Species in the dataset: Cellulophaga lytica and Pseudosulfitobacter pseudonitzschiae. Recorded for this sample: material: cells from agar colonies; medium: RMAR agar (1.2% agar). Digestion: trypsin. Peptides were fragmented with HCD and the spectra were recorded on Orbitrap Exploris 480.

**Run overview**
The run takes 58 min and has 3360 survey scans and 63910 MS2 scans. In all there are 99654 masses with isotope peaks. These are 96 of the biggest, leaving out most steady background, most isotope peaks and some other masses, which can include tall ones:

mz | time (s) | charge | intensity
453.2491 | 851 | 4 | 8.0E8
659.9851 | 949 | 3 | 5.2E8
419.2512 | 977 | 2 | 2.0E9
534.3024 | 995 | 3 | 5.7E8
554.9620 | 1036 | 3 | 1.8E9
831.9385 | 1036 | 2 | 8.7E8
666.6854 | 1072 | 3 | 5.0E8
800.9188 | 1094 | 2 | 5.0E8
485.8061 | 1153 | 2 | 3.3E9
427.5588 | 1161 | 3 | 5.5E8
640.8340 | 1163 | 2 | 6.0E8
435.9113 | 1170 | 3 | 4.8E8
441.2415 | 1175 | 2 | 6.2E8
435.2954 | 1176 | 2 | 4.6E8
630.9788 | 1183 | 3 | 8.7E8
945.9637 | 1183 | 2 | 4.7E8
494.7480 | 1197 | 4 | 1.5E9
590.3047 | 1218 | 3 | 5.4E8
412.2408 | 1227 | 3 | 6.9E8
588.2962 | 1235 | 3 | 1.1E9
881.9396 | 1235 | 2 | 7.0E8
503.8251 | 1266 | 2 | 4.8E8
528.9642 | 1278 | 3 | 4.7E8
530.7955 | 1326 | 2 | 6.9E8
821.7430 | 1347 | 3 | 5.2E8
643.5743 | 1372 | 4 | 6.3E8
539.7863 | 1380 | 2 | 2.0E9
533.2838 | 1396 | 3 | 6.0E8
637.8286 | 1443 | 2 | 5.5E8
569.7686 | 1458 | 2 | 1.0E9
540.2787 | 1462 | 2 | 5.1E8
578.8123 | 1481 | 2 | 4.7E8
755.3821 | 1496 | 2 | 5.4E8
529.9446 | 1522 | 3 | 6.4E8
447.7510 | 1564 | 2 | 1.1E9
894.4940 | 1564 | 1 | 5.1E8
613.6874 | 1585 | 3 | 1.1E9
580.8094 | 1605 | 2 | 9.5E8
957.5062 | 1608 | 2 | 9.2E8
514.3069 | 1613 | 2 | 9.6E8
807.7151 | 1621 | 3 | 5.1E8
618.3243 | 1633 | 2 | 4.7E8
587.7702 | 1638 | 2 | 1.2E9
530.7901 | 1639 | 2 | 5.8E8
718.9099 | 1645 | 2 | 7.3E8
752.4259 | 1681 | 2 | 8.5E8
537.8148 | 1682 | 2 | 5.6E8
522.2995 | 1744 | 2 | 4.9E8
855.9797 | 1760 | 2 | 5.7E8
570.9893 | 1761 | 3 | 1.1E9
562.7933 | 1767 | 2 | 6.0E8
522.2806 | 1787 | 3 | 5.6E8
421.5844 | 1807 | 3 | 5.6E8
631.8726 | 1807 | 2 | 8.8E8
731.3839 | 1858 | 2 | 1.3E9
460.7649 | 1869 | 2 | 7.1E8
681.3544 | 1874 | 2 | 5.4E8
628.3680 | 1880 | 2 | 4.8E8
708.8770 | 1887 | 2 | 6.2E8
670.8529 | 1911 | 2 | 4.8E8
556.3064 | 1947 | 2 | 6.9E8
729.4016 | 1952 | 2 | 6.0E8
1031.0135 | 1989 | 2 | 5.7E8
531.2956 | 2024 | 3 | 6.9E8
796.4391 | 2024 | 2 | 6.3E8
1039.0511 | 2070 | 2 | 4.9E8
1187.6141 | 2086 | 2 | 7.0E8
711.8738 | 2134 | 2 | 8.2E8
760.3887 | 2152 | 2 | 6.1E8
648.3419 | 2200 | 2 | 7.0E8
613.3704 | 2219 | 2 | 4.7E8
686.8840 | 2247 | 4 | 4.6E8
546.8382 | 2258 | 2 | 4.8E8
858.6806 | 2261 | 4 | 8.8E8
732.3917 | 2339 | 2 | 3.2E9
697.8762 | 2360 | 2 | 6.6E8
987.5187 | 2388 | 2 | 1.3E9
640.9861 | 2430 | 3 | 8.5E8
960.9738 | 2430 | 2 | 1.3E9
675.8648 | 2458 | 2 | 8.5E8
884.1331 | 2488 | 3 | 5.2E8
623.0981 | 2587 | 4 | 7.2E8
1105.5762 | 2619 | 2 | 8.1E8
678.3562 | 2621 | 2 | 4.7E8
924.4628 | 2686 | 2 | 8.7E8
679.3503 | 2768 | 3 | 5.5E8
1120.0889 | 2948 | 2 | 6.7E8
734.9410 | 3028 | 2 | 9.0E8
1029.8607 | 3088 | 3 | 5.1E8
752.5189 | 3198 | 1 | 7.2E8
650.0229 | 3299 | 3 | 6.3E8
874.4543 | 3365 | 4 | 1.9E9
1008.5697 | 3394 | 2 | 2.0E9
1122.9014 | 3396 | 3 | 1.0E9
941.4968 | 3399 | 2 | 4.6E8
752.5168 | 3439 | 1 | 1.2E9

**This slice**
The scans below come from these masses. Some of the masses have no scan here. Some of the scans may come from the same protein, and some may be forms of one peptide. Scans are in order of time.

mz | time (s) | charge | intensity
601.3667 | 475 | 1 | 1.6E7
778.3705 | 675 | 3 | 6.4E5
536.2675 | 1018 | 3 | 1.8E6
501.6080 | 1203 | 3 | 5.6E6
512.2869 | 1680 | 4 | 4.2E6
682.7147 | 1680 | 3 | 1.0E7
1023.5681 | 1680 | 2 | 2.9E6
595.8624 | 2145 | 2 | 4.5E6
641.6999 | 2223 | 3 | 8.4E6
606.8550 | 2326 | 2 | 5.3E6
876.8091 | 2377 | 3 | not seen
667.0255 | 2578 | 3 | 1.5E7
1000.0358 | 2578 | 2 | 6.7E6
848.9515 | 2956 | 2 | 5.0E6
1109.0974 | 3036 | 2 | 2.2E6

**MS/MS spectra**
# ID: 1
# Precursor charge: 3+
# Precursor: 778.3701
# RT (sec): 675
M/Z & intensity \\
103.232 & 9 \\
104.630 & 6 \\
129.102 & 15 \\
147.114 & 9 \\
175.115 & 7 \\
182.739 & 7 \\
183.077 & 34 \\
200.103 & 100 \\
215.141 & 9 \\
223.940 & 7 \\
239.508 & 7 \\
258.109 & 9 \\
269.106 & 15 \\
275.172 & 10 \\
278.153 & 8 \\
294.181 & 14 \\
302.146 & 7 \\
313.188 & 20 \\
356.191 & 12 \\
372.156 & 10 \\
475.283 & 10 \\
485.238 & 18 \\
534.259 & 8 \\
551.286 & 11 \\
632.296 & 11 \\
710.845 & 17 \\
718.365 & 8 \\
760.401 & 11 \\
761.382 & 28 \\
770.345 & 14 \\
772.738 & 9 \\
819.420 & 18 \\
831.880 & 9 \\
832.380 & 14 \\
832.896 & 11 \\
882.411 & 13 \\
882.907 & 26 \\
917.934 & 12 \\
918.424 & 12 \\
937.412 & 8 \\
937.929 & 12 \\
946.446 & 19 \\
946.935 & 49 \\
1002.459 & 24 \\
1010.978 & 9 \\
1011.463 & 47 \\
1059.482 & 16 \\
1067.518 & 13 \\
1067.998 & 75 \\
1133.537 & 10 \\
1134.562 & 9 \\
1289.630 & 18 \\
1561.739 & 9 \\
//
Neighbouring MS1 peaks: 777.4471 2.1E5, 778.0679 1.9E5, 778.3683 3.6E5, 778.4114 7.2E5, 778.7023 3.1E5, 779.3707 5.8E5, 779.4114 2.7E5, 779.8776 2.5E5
Sequence: AQLEGATTENGQENATNEAKEK
Probability: 99%
Source protein: Two component transcriptional regulator, LytTR family (Celly_2119, F0REG5)
Peak assignments:
b2 200.103
b2-NH3 183.077
y16²⁺ M+1 882.907
y19-NH3²⁺ 1002.459
b3 313.188
y18²⁺ 946.446
y7 819.420
y1-H2O 129.102
y15²⁺ M+1 832.380
y20²⁺ 1067.518
y16²⁺ 882.411
y17²⁺ 917.934
y18-NH3²⁺ 937.929
y10 1133.537
y4 475.283
EGA internal 258.109
y15²⁺ 831.880
y1 147.114
y14 1561.739
y18-H2O²⁺ 937.412
y6 718.365

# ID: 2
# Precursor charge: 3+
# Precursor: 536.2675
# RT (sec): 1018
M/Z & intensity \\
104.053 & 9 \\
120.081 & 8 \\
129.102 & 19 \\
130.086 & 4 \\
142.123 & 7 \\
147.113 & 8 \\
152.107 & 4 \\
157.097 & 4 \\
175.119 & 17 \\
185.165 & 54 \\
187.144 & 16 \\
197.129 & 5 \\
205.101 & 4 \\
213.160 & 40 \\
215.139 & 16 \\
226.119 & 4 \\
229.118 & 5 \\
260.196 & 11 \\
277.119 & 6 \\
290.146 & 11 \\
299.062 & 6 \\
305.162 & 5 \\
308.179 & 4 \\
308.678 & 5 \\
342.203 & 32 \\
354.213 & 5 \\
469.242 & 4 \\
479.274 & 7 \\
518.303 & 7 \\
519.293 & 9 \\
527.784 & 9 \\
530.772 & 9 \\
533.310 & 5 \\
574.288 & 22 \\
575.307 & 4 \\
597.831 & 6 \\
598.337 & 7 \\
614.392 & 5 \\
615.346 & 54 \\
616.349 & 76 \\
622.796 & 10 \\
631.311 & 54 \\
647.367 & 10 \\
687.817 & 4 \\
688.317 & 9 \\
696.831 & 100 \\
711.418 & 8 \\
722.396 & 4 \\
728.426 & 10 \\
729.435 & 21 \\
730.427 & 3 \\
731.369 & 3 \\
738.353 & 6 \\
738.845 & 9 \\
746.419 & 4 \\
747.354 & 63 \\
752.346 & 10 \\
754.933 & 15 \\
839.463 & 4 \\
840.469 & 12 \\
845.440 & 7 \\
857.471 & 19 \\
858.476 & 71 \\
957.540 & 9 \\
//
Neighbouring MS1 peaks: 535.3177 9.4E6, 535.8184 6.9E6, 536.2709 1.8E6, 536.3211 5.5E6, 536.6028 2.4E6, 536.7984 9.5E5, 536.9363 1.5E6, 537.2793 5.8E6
Sequence: LTMNSGEEVEVSRR
Probability: 90%
Source protein: Two component transcriptional regulator, LytTR family (Celly_2119, F0REG5)
Peak assignments:
y12²⁺ 696.831
y13²⁺ 747.354
y11²⁺ 631.311
y10²⁺ 574.288
y1 175.119
b2 215.139
a2 187.144
y11-NH3²⁺ 622.796
y12-NH3²⁺ 688.317
y13-NH3²⁺ 738.845
M immonium 104.053
y9²⁺ 530.772
y13-H2O²⁺ 738.353
b2-H2O 197.129

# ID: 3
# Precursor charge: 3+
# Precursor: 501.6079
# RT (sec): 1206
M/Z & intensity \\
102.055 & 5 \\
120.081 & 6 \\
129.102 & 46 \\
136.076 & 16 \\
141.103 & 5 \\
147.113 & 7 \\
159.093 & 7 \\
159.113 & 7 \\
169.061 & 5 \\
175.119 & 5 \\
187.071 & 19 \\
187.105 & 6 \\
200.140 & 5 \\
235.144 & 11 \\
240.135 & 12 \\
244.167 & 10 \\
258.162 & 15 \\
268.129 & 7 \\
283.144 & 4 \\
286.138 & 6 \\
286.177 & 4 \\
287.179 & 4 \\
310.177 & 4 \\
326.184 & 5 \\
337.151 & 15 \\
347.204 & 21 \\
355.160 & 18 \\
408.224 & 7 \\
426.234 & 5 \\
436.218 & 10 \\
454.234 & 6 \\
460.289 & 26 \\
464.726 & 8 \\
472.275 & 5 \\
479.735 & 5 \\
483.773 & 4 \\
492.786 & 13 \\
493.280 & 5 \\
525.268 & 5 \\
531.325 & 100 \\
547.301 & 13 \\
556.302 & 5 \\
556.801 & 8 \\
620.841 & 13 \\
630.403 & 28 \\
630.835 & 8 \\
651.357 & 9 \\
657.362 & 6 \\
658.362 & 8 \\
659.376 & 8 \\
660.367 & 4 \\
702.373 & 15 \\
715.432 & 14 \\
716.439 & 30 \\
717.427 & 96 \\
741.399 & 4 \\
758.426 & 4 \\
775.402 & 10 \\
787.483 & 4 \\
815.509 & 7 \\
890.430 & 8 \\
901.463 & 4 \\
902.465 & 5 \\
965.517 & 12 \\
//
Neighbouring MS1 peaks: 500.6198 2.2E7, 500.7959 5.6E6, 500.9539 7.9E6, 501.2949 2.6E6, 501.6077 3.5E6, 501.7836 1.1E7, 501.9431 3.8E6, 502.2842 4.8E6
Sequence: VYFKGEKPMLYK
Probability: 90%
Source protein: Two component transcriptional regulator, LytTR family (Celly_2119, F0REG5)
Peak assignments:
y1-H2O 129.102
Y immonium 136.076
y11²⁺ 702.373
y10²⁺ 620.841
y9²⁺ 547.301
y8 965.517
a2 235.144
y5 651.357
y1 147.113
F immonium 120.081
y5²⁺ 326.184
E immonium 102.055
y2 310.177
Probable second peptide in the scan: EGVSVAITAR (2+), giving y1 175.119, b2 187.071, y3 347.204, y4 460.289, y5 531.325, y7 717.427

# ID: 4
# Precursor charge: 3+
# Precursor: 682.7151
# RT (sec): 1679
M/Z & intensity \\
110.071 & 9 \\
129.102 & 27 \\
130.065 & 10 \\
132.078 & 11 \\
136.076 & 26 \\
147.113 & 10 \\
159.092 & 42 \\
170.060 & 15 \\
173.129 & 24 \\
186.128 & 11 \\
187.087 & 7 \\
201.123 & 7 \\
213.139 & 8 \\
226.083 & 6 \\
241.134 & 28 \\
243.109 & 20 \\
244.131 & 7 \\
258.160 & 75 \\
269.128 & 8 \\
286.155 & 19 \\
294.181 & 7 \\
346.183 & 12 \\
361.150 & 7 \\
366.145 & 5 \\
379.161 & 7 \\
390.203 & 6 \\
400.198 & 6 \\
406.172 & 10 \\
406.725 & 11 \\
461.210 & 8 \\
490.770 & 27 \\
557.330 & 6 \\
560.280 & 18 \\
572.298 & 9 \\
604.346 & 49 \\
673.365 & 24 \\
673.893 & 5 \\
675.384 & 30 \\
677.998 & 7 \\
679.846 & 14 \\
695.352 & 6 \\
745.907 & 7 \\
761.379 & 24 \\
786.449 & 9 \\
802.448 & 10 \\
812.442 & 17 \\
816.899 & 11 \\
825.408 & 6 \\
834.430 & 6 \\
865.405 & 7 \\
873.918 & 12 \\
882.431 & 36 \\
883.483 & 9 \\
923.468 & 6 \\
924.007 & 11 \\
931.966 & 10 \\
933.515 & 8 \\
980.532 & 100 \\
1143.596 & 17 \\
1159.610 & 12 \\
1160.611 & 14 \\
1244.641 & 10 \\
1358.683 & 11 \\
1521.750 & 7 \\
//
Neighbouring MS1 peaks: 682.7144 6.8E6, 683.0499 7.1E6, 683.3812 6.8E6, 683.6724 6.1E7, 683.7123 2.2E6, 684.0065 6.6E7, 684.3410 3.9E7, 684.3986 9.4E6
Sequence: SIDKLTTKPEFIIVDGNR
Probability: 90%
Source protein: Ribonuclease HII (rnhB, F0RBA4)
Peak assignments:
a2 173.129
y6 673.365
y5 560.280
y10 M+1 1160.611
y3 346.183
y10 1159.610
y7 786.449
y4 461.210
y8 933.515
b2 201.123
b5 557.330

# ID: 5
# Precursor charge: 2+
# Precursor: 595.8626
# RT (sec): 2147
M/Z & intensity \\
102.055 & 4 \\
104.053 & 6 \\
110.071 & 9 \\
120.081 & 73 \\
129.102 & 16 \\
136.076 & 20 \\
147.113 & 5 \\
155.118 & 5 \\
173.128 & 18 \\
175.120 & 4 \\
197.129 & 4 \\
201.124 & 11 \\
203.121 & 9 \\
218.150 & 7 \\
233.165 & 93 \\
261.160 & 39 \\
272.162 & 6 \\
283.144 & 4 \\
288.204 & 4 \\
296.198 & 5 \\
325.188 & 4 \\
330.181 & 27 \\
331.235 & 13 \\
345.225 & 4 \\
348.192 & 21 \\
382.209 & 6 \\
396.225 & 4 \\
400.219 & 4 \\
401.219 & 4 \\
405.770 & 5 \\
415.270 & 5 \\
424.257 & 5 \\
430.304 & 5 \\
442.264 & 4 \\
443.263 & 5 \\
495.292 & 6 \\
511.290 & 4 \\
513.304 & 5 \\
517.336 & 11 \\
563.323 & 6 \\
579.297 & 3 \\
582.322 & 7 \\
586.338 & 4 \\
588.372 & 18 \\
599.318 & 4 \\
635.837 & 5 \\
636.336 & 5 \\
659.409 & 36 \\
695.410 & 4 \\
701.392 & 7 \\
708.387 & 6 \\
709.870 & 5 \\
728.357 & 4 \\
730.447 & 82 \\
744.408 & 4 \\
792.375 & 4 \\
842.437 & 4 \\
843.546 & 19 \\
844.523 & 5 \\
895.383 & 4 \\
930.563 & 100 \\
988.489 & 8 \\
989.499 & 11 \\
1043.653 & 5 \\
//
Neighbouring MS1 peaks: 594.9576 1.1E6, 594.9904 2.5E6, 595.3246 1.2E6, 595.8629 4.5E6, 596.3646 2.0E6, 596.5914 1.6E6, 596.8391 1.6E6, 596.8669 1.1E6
Sequence: FLSIAAASVLAK
Probability: 99%
Source protein: Ribonuclease HII (rnhB, F0RBA4)
Peak assignments:
y10 930.563
a2 233.165
y8 730.447
F immonium 120.081
b2 261.160
y7 659.409
b3-H2O 330.181
b3 348.192
y6 588.372
y1-H2O 129.102
y3 331.235
y2-NH3 201.124
y5 517.336
y2 218.150
SIA internal 272.162
y1 147.113
y4 430.304
y11 1043.653
b4-H2O 443.263

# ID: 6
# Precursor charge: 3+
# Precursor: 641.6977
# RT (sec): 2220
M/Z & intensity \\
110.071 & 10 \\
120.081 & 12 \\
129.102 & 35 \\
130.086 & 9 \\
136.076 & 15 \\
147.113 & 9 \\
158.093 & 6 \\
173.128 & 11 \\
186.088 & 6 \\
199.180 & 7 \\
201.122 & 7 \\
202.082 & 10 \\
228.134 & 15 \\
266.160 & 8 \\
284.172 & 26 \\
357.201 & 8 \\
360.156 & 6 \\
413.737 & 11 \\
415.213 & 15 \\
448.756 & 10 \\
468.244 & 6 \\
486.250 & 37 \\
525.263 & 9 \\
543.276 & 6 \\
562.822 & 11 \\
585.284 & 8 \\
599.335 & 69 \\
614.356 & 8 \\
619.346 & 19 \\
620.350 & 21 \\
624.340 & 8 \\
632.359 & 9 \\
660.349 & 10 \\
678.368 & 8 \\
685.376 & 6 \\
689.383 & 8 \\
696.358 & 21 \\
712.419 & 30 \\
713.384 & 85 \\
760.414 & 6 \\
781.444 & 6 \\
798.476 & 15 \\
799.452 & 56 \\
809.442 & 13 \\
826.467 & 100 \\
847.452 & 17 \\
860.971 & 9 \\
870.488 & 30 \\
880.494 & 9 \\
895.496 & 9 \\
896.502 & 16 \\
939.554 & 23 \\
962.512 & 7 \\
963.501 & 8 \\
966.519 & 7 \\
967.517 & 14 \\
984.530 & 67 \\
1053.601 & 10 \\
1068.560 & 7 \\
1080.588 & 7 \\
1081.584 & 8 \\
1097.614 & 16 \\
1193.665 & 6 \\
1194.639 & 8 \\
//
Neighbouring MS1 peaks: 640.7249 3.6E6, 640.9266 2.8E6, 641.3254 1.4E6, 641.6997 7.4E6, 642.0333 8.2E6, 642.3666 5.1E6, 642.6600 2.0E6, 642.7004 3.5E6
Sequence: KIDEINILNASILAMHK
Probability: 99%
Source protein: Ribonuclease HII (rnhB, F0RBA4)
Peak assignments:
b7 826.467
b6 713.384
b5 599.335
y9 984.530
y7 799.452
b4 486.250
y1-H2O 129.102
y6 712.419
y8 870.488
y2 284.172
b8 939.554
b6-NH3 696.358
y10 1097.614
y3 415.213
IN internal 228.134
a7 798.476
b7-NH3 809.442
SI-CO internal 173.128
b7²⁺ 413.737
b10²⁺ 562.822
b9 1053.601
H immonium 110.071
y1 147.113
y1-NH3 130.086
b6²⁺ 357.201
y2-H2O 266.160
b11-NH3 1194.639
y10-NH3 M+1 1081.584
SI internal 201.122
y10-NH3 1080.588
y9-H2O 966.519
b11-H2O 1193.665
NA internal 186.088
y7-H2O 781.444
b4-H2O 468.244
NA-CO internal 158.093

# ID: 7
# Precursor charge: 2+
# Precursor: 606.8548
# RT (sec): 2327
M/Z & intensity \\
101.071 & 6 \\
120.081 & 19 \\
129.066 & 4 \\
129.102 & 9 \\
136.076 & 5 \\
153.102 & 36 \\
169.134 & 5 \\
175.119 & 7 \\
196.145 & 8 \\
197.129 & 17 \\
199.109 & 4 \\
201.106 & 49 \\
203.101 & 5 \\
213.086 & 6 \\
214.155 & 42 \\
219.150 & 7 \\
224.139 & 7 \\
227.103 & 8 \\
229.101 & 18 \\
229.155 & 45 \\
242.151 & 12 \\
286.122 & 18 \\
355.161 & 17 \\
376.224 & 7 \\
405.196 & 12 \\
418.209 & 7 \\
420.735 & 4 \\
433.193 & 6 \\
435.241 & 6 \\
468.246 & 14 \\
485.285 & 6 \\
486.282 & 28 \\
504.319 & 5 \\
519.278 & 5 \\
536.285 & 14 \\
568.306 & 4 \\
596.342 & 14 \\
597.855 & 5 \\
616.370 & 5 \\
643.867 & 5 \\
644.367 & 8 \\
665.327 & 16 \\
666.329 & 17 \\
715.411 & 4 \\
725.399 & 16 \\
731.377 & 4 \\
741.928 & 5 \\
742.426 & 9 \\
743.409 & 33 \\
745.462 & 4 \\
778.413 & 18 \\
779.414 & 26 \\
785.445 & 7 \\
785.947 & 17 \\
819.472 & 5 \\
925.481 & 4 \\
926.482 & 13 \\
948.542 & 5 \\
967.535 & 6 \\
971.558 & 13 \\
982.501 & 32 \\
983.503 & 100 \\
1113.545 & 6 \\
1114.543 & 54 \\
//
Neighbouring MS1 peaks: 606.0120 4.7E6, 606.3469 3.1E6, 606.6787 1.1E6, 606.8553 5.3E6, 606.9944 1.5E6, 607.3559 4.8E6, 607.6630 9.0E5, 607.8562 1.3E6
Sequence: QLPEQLKFPL
Probability: 99%
Source protein: Ribonuclease HII (rnhB, F0RBA4)
Peak assignments:
y2 229.155
a2 214.155
PEQLKF internal 743.409
y8²⁺ 486.282
F immonium 120.081
PEQ internal 355.161
b4 468.246
PEQLK internal 596.342
y8 971.558
b2 242.151
y3 376.224
b2-H2O 224.139
a1 101.071
b8-NH3 967.535
b7-H2O 819.472
y4 504.319
y6 745.462

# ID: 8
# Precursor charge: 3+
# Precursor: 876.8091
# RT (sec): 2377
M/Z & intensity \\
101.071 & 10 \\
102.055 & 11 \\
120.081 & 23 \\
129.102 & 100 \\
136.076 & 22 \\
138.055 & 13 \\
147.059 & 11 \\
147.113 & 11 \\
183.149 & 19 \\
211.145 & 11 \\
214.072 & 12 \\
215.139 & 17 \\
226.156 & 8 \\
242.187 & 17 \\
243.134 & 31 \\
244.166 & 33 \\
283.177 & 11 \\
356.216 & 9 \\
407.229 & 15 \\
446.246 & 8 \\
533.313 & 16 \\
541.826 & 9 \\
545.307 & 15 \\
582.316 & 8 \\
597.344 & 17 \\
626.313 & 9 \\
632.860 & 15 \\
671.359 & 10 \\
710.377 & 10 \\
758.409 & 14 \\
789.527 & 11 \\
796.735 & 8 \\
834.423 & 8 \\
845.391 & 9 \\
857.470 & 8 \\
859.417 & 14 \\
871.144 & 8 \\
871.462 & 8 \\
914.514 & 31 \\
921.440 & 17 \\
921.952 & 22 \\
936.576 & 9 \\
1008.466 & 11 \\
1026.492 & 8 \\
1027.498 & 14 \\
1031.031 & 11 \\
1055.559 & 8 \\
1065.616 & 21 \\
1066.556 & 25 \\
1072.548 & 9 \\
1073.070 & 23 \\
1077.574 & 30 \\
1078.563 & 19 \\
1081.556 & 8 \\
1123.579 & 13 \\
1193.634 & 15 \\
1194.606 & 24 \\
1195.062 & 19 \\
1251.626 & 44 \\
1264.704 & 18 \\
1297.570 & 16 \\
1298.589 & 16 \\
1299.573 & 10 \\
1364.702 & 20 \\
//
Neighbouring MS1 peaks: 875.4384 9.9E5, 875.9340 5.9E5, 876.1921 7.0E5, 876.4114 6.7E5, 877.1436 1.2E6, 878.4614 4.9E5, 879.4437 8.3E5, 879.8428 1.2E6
Sequence: ELLKPIIEEQAIC[+71.0371]YGVTHIYPK
Probability: 90%
Source protein: Ribonuclease HII (rnhB, F0RBA4)
Peak assignments:
y1-H2O 129.102
y10 1251.626
y2 244.166
b2 243.134
y8 914.514
y9 1077.574
y18²⁺ 1073.070
Y immonium 136.076
b9 1065.616
y11 1364.702
PI-CO internal 183.149
b11 1264.704
a2 215.139
b10²⁺ 597.344
LK internal 242.187
b9²⁺ 533.313
y20²⁺ 1193.634
b11²⁺ 632.860
y3 407.229
y6 758.409
a1 102.055
PI internal 211.145
y1 147.113
b7-H2O 789.527
Q immonium 101.071
b3 356.216
b8 936.576
y10²⁺ 626.313
y2-H2O 226.156
PIIEE internal 582.316
precursor-NH3³⁺ 871.144

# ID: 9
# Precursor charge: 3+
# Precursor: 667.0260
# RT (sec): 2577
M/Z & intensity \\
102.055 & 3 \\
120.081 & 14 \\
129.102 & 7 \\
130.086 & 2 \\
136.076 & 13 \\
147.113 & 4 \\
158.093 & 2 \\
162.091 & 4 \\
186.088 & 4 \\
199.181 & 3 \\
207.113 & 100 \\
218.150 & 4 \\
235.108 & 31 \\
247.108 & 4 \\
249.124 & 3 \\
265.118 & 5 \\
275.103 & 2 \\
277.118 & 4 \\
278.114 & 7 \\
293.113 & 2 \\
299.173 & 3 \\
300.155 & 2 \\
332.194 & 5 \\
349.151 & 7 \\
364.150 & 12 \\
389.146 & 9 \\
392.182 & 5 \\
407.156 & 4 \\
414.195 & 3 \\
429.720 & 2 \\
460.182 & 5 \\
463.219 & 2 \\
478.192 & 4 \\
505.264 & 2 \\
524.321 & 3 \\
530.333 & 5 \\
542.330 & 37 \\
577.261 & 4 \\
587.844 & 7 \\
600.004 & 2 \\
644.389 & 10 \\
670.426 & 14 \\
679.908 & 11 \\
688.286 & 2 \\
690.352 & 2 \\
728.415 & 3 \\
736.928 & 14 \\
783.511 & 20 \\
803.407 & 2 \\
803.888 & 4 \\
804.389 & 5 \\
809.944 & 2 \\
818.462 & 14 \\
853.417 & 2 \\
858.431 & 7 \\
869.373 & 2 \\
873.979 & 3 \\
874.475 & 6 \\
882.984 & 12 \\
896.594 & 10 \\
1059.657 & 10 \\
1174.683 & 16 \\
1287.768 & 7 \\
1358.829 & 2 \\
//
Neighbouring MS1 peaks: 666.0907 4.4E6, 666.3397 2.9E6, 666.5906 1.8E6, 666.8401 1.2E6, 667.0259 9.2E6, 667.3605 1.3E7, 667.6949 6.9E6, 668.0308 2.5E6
Sequence: SFEYNALDYILKPINAK
Probability: 99%
Source protein: Two component transcriptional regulator, LytTR family (Celly_2119, F0REG5)
Peak assignments:
a2 207.113
y5 542.330
b2 235.108
y7 783.511
y10 1174.683
y6 670.426
y13²⁺ 736.928
F immonium 120.081
y14²⁺ 818.462
Y immonium 136.076
b3 364.150
y15²⁺ 882.984
y12²⁺ 679.908
y8 896.594
y9 1059.657
y11²⁺ 644.389
EYN-H2O internal 389.146
YN internal 278.114
YNA internal 349.151
y11 1287.768
y1-H2O 129.102
y10²⁺ 587.844
y15-NH3²⁺ 874.475
y9²⁺ 530.333
EY-CO internal 265.118
y3 332.194
LDY internal 392.182
EYNA internal 478.192
NA internal 186.088
EYN internal 407.156
y1 147.113
FE internal 277.118
y2 218.150
y15-H2O²⁺ 873.979
FE-CO internal 249.124
E immonium 102.055
y13-NH3²⁺ 728.415
NAL internal 299.173
NA-CO internal 158.093
EY internal 293.113
LDYI internal 505.264
y14-NH3²⁺ 809.944
ALD internal 300.155
ALDY internal 463.219
y1-NH3 130.086
EY-H2O internal 275.103

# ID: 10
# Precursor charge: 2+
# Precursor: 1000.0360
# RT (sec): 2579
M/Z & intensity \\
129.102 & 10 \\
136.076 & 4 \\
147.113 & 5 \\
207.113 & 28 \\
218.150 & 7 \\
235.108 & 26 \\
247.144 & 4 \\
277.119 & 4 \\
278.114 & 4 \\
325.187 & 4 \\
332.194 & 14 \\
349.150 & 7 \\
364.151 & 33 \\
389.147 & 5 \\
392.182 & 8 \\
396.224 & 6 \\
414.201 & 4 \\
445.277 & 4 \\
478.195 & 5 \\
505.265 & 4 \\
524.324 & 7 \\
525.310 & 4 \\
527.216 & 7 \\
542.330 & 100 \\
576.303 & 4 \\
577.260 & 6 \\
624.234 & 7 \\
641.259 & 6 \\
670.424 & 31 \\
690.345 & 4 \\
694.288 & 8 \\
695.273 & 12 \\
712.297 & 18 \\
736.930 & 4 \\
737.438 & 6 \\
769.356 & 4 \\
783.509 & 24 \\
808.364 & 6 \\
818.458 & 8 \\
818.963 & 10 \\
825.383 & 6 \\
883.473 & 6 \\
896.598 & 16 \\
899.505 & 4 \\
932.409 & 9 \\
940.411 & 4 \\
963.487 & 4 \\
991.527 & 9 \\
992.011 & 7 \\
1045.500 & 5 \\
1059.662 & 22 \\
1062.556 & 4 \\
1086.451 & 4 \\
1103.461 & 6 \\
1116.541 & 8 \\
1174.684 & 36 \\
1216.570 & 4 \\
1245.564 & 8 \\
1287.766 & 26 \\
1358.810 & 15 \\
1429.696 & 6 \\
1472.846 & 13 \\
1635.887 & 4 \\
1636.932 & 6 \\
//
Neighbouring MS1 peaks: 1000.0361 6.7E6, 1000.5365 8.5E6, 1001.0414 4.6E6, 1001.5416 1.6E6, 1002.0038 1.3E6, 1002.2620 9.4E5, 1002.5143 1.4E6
Same neutral mass as scan 9, in a different charge state and at about the same time. Recurring here: scan 9's y6, y7, y8, y9, y10, y11, y13²⁺ and y14²⁺.
Sequence: SFEYNALDYILKPINAK
Probability: 99%
Source protein: Two component transcriptional regulator, LytTR family (Celly_2119, F0REG5)
Peak assignments:
y5 542.330
y10 1174.684
b3 364.151
y6 670.424
a2 207.113
b2 235.108
y11 1287.766
y7 783.509
y9 1059.662
b6 712.297
y8 896.598
y12 1358.810
y3 332.194
y13 1472.846
b6-NH3 695.273
y1-H2O 129.102
y14²⁺ M+1 818.963
precursor-NH3²⁺ 991.527
b6-H2O 694.288
y14²⁺ 818.458
LDY internal 392.182
b5-NH3 624.234
b4 527.216
y2 218.150
YNA internal 349.150
b7 825.383
PINA internal 396.224
y13²⁺ M+1 737.438
b7-NH3 808.364
b9 1103.461
b5 641.259
y1 147.113
EYNA internal 478.195
LDYI internal 505.265
YN internal 278.114
PIN internal 325.187
y5-NH3 525.310
FE internal 277.119
b8 940.411
Y immonium 136.076
NALD internal 414.201
y13²⁺ 736.930
y4 445.277
b10 1216.570
b9-NH3 1086.451
Probable second peptide in the scan: VFEPVALEAIYSTDYQR (2+), giving b2 247.144, y7 932.409, y8 1045.500, y9 1116.541, y12 1429.696

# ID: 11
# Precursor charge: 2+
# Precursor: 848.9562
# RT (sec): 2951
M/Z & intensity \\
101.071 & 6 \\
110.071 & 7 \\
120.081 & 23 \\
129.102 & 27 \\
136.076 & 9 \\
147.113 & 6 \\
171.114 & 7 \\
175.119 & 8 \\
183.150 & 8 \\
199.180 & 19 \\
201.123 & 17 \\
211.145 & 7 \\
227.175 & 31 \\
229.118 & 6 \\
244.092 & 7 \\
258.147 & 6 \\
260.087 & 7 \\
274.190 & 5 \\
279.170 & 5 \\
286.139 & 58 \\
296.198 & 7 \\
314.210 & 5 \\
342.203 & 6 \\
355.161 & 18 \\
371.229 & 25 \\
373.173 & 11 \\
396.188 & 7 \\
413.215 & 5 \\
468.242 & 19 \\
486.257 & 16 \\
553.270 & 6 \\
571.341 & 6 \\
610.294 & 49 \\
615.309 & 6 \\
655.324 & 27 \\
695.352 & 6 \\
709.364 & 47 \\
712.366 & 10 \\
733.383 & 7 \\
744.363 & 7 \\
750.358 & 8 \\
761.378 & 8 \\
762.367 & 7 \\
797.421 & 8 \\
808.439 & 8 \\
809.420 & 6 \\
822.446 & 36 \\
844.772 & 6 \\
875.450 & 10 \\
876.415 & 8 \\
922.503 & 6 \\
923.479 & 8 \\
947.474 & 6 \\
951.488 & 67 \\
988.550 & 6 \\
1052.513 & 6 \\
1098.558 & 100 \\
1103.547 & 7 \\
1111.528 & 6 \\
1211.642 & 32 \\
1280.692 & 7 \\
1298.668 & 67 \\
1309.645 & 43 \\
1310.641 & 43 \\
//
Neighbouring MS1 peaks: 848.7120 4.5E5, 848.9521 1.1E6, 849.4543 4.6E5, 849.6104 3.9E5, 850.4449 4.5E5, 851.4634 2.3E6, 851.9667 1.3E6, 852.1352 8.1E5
Sequence: IGDISLFEIVGNYTR
Probability: 90%
Source protein: Two component transcriptional regulator, LytTR family (Celly_2119, F0REG5)
Peak assignments:
y9 1098.558
y11 1298.668
y8 951.488
b3 286.139
y5 610.294
y6 709.364
y7 822.446
y10 1211.642
F immonium 120.081
b5-H2O 468.242
IS internal 201.123
b5 486.257
GDIS internal 373.173
b8 875.450
Y immonium 136.076
y1 175.119
ISL-H2O internal 296.198
b2 171.114
y4 553.270
EIV internal 342.203
a3 258.147
DI internal 229.118
ISL internal 314.210

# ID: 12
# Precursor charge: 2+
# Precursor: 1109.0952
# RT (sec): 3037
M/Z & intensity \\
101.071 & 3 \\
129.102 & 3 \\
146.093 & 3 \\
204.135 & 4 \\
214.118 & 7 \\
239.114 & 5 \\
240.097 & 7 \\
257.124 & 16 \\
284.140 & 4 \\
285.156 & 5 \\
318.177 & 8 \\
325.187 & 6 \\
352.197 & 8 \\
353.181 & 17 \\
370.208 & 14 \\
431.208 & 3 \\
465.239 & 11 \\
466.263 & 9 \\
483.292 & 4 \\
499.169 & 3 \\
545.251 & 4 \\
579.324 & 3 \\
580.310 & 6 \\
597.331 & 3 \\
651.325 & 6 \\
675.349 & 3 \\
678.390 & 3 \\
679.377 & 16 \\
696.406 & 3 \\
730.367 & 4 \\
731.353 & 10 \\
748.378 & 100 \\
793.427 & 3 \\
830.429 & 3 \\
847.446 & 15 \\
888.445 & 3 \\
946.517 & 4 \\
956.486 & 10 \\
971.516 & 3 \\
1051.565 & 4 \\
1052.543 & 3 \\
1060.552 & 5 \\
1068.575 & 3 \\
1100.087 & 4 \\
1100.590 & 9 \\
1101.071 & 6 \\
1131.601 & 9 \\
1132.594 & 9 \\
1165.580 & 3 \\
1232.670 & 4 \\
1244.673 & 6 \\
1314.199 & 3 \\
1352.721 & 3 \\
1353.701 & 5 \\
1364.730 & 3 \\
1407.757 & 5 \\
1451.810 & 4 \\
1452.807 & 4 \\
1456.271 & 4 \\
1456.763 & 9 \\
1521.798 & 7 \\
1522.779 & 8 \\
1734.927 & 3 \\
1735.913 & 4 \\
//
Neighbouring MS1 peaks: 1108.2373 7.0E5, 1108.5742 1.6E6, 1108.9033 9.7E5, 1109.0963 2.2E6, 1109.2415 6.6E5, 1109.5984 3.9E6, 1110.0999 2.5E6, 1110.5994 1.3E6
Sequence: QQIINVNYIANVVPWFNGK
Probability: 99%
Source protein: Two component transcriptional regulator, LytTR family (Celly_2119, F0REG5)
Peak assignments:
y6 748.378
b3-NH3 353.181
b2 257.124
b6-NH3 679.377
y7 847.446
b3 370.208
y4 465.239
y6-NH3 731.353
b8-NH3 956.486
precursor-NH3²⁺ 1100.590
b4-NH3 466.263
y10 1131.601
y3 318.177
b3-H2O 352.197
y13 1521.798
NV internal 214.118
b2-NH3 240.097
b5-NH3 580.310
y11 1244.673
y5 651.325
y12 1407.757
ANV internal 285.156
b2-H2O 239.114
y9 1060.552
b12-NH3 1353.701
b13-NH3 1452.807
b13-H2O 1451.810
b4 483.292
b15-NH3 1735.913
PW internal 284.140
PWFN internal 545.251
precursor-H2O²⁺ 1100.087
y8 946.517
y2 204.135
b6-H2O 678.390
b5-H2O 579.324
y15 1734.927
y7-NH3 830.429
y1-H2O 129.102
b6 696.406
PWF internal 431.208
a1 101.071
b7-NH3 793.427
b9-H2O 1068.575
b5 597.331
b12-H2O 1352.721

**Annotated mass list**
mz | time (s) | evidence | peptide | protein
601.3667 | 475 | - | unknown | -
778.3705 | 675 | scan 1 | AQLEGATTENGQENATNEAKEK | Two component transcriptional regulator, LytTR family (F0REG5)
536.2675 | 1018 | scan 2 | LTMNSGEEVEVSRR | Two component transcriptional regulator, LytTR family (F0REG5)
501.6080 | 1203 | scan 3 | VYFKGEKPMLYK | Two component transcriptional regulator, LytTR family (F0REG5)
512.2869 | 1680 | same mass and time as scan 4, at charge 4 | SIDKLTTKPEFIIVDGNR | rnhB
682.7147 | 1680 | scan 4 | SIDKLTTKPEFIIVDGNR | rnhB
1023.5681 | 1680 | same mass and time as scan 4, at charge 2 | SIDKLTTKPEFIIVDGNR | rnhB
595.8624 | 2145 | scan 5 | FLSIAAASVLAK | rnhB
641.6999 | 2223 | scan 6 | KIDEINILNASILAMHK | rnhB
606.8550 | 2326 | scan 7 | QLPEQLKFPL | rnhB
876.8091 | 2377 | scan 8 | ELLKPIIEEQAIC[+71.0371]YGVTHIYPK | rnhB
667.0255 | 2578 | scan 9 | SFEYNALDYILKPINAK | Two component transcriptional regulator, LytTR family (F0REG5)
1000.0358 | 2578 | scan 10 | SFEYNALDYILKPINAK | Two component transcriptional regulator, LytTR family (F0REG5)
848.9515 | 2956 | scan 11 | IGDISLFEIVGNYTR | Two component transcriptional regulator, LytTR family (F0REG5)
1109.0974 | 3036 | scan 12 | QQIINVNYIANVVPWFNGK | Two component transcriptional regulator, LytTR family (F0REG5)

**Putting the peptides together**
- Scans 1, 2, 3, 9, 10, 11 and 12: 6 peptides of Two component transcriptional regulator, LytTR family (Celly_2119, F0REG5). These scans cover residues 90-106, 117-138, 158-184, 204-222 and 225-238 of its 249 residues.
- Scans 4, 5, 6, 7 and 8: 5 peptides of Ribonuclease HII (rnhB, F0RBA4). These scans cover residues 64-120, 139-150 and 199-208 of its 208 residues.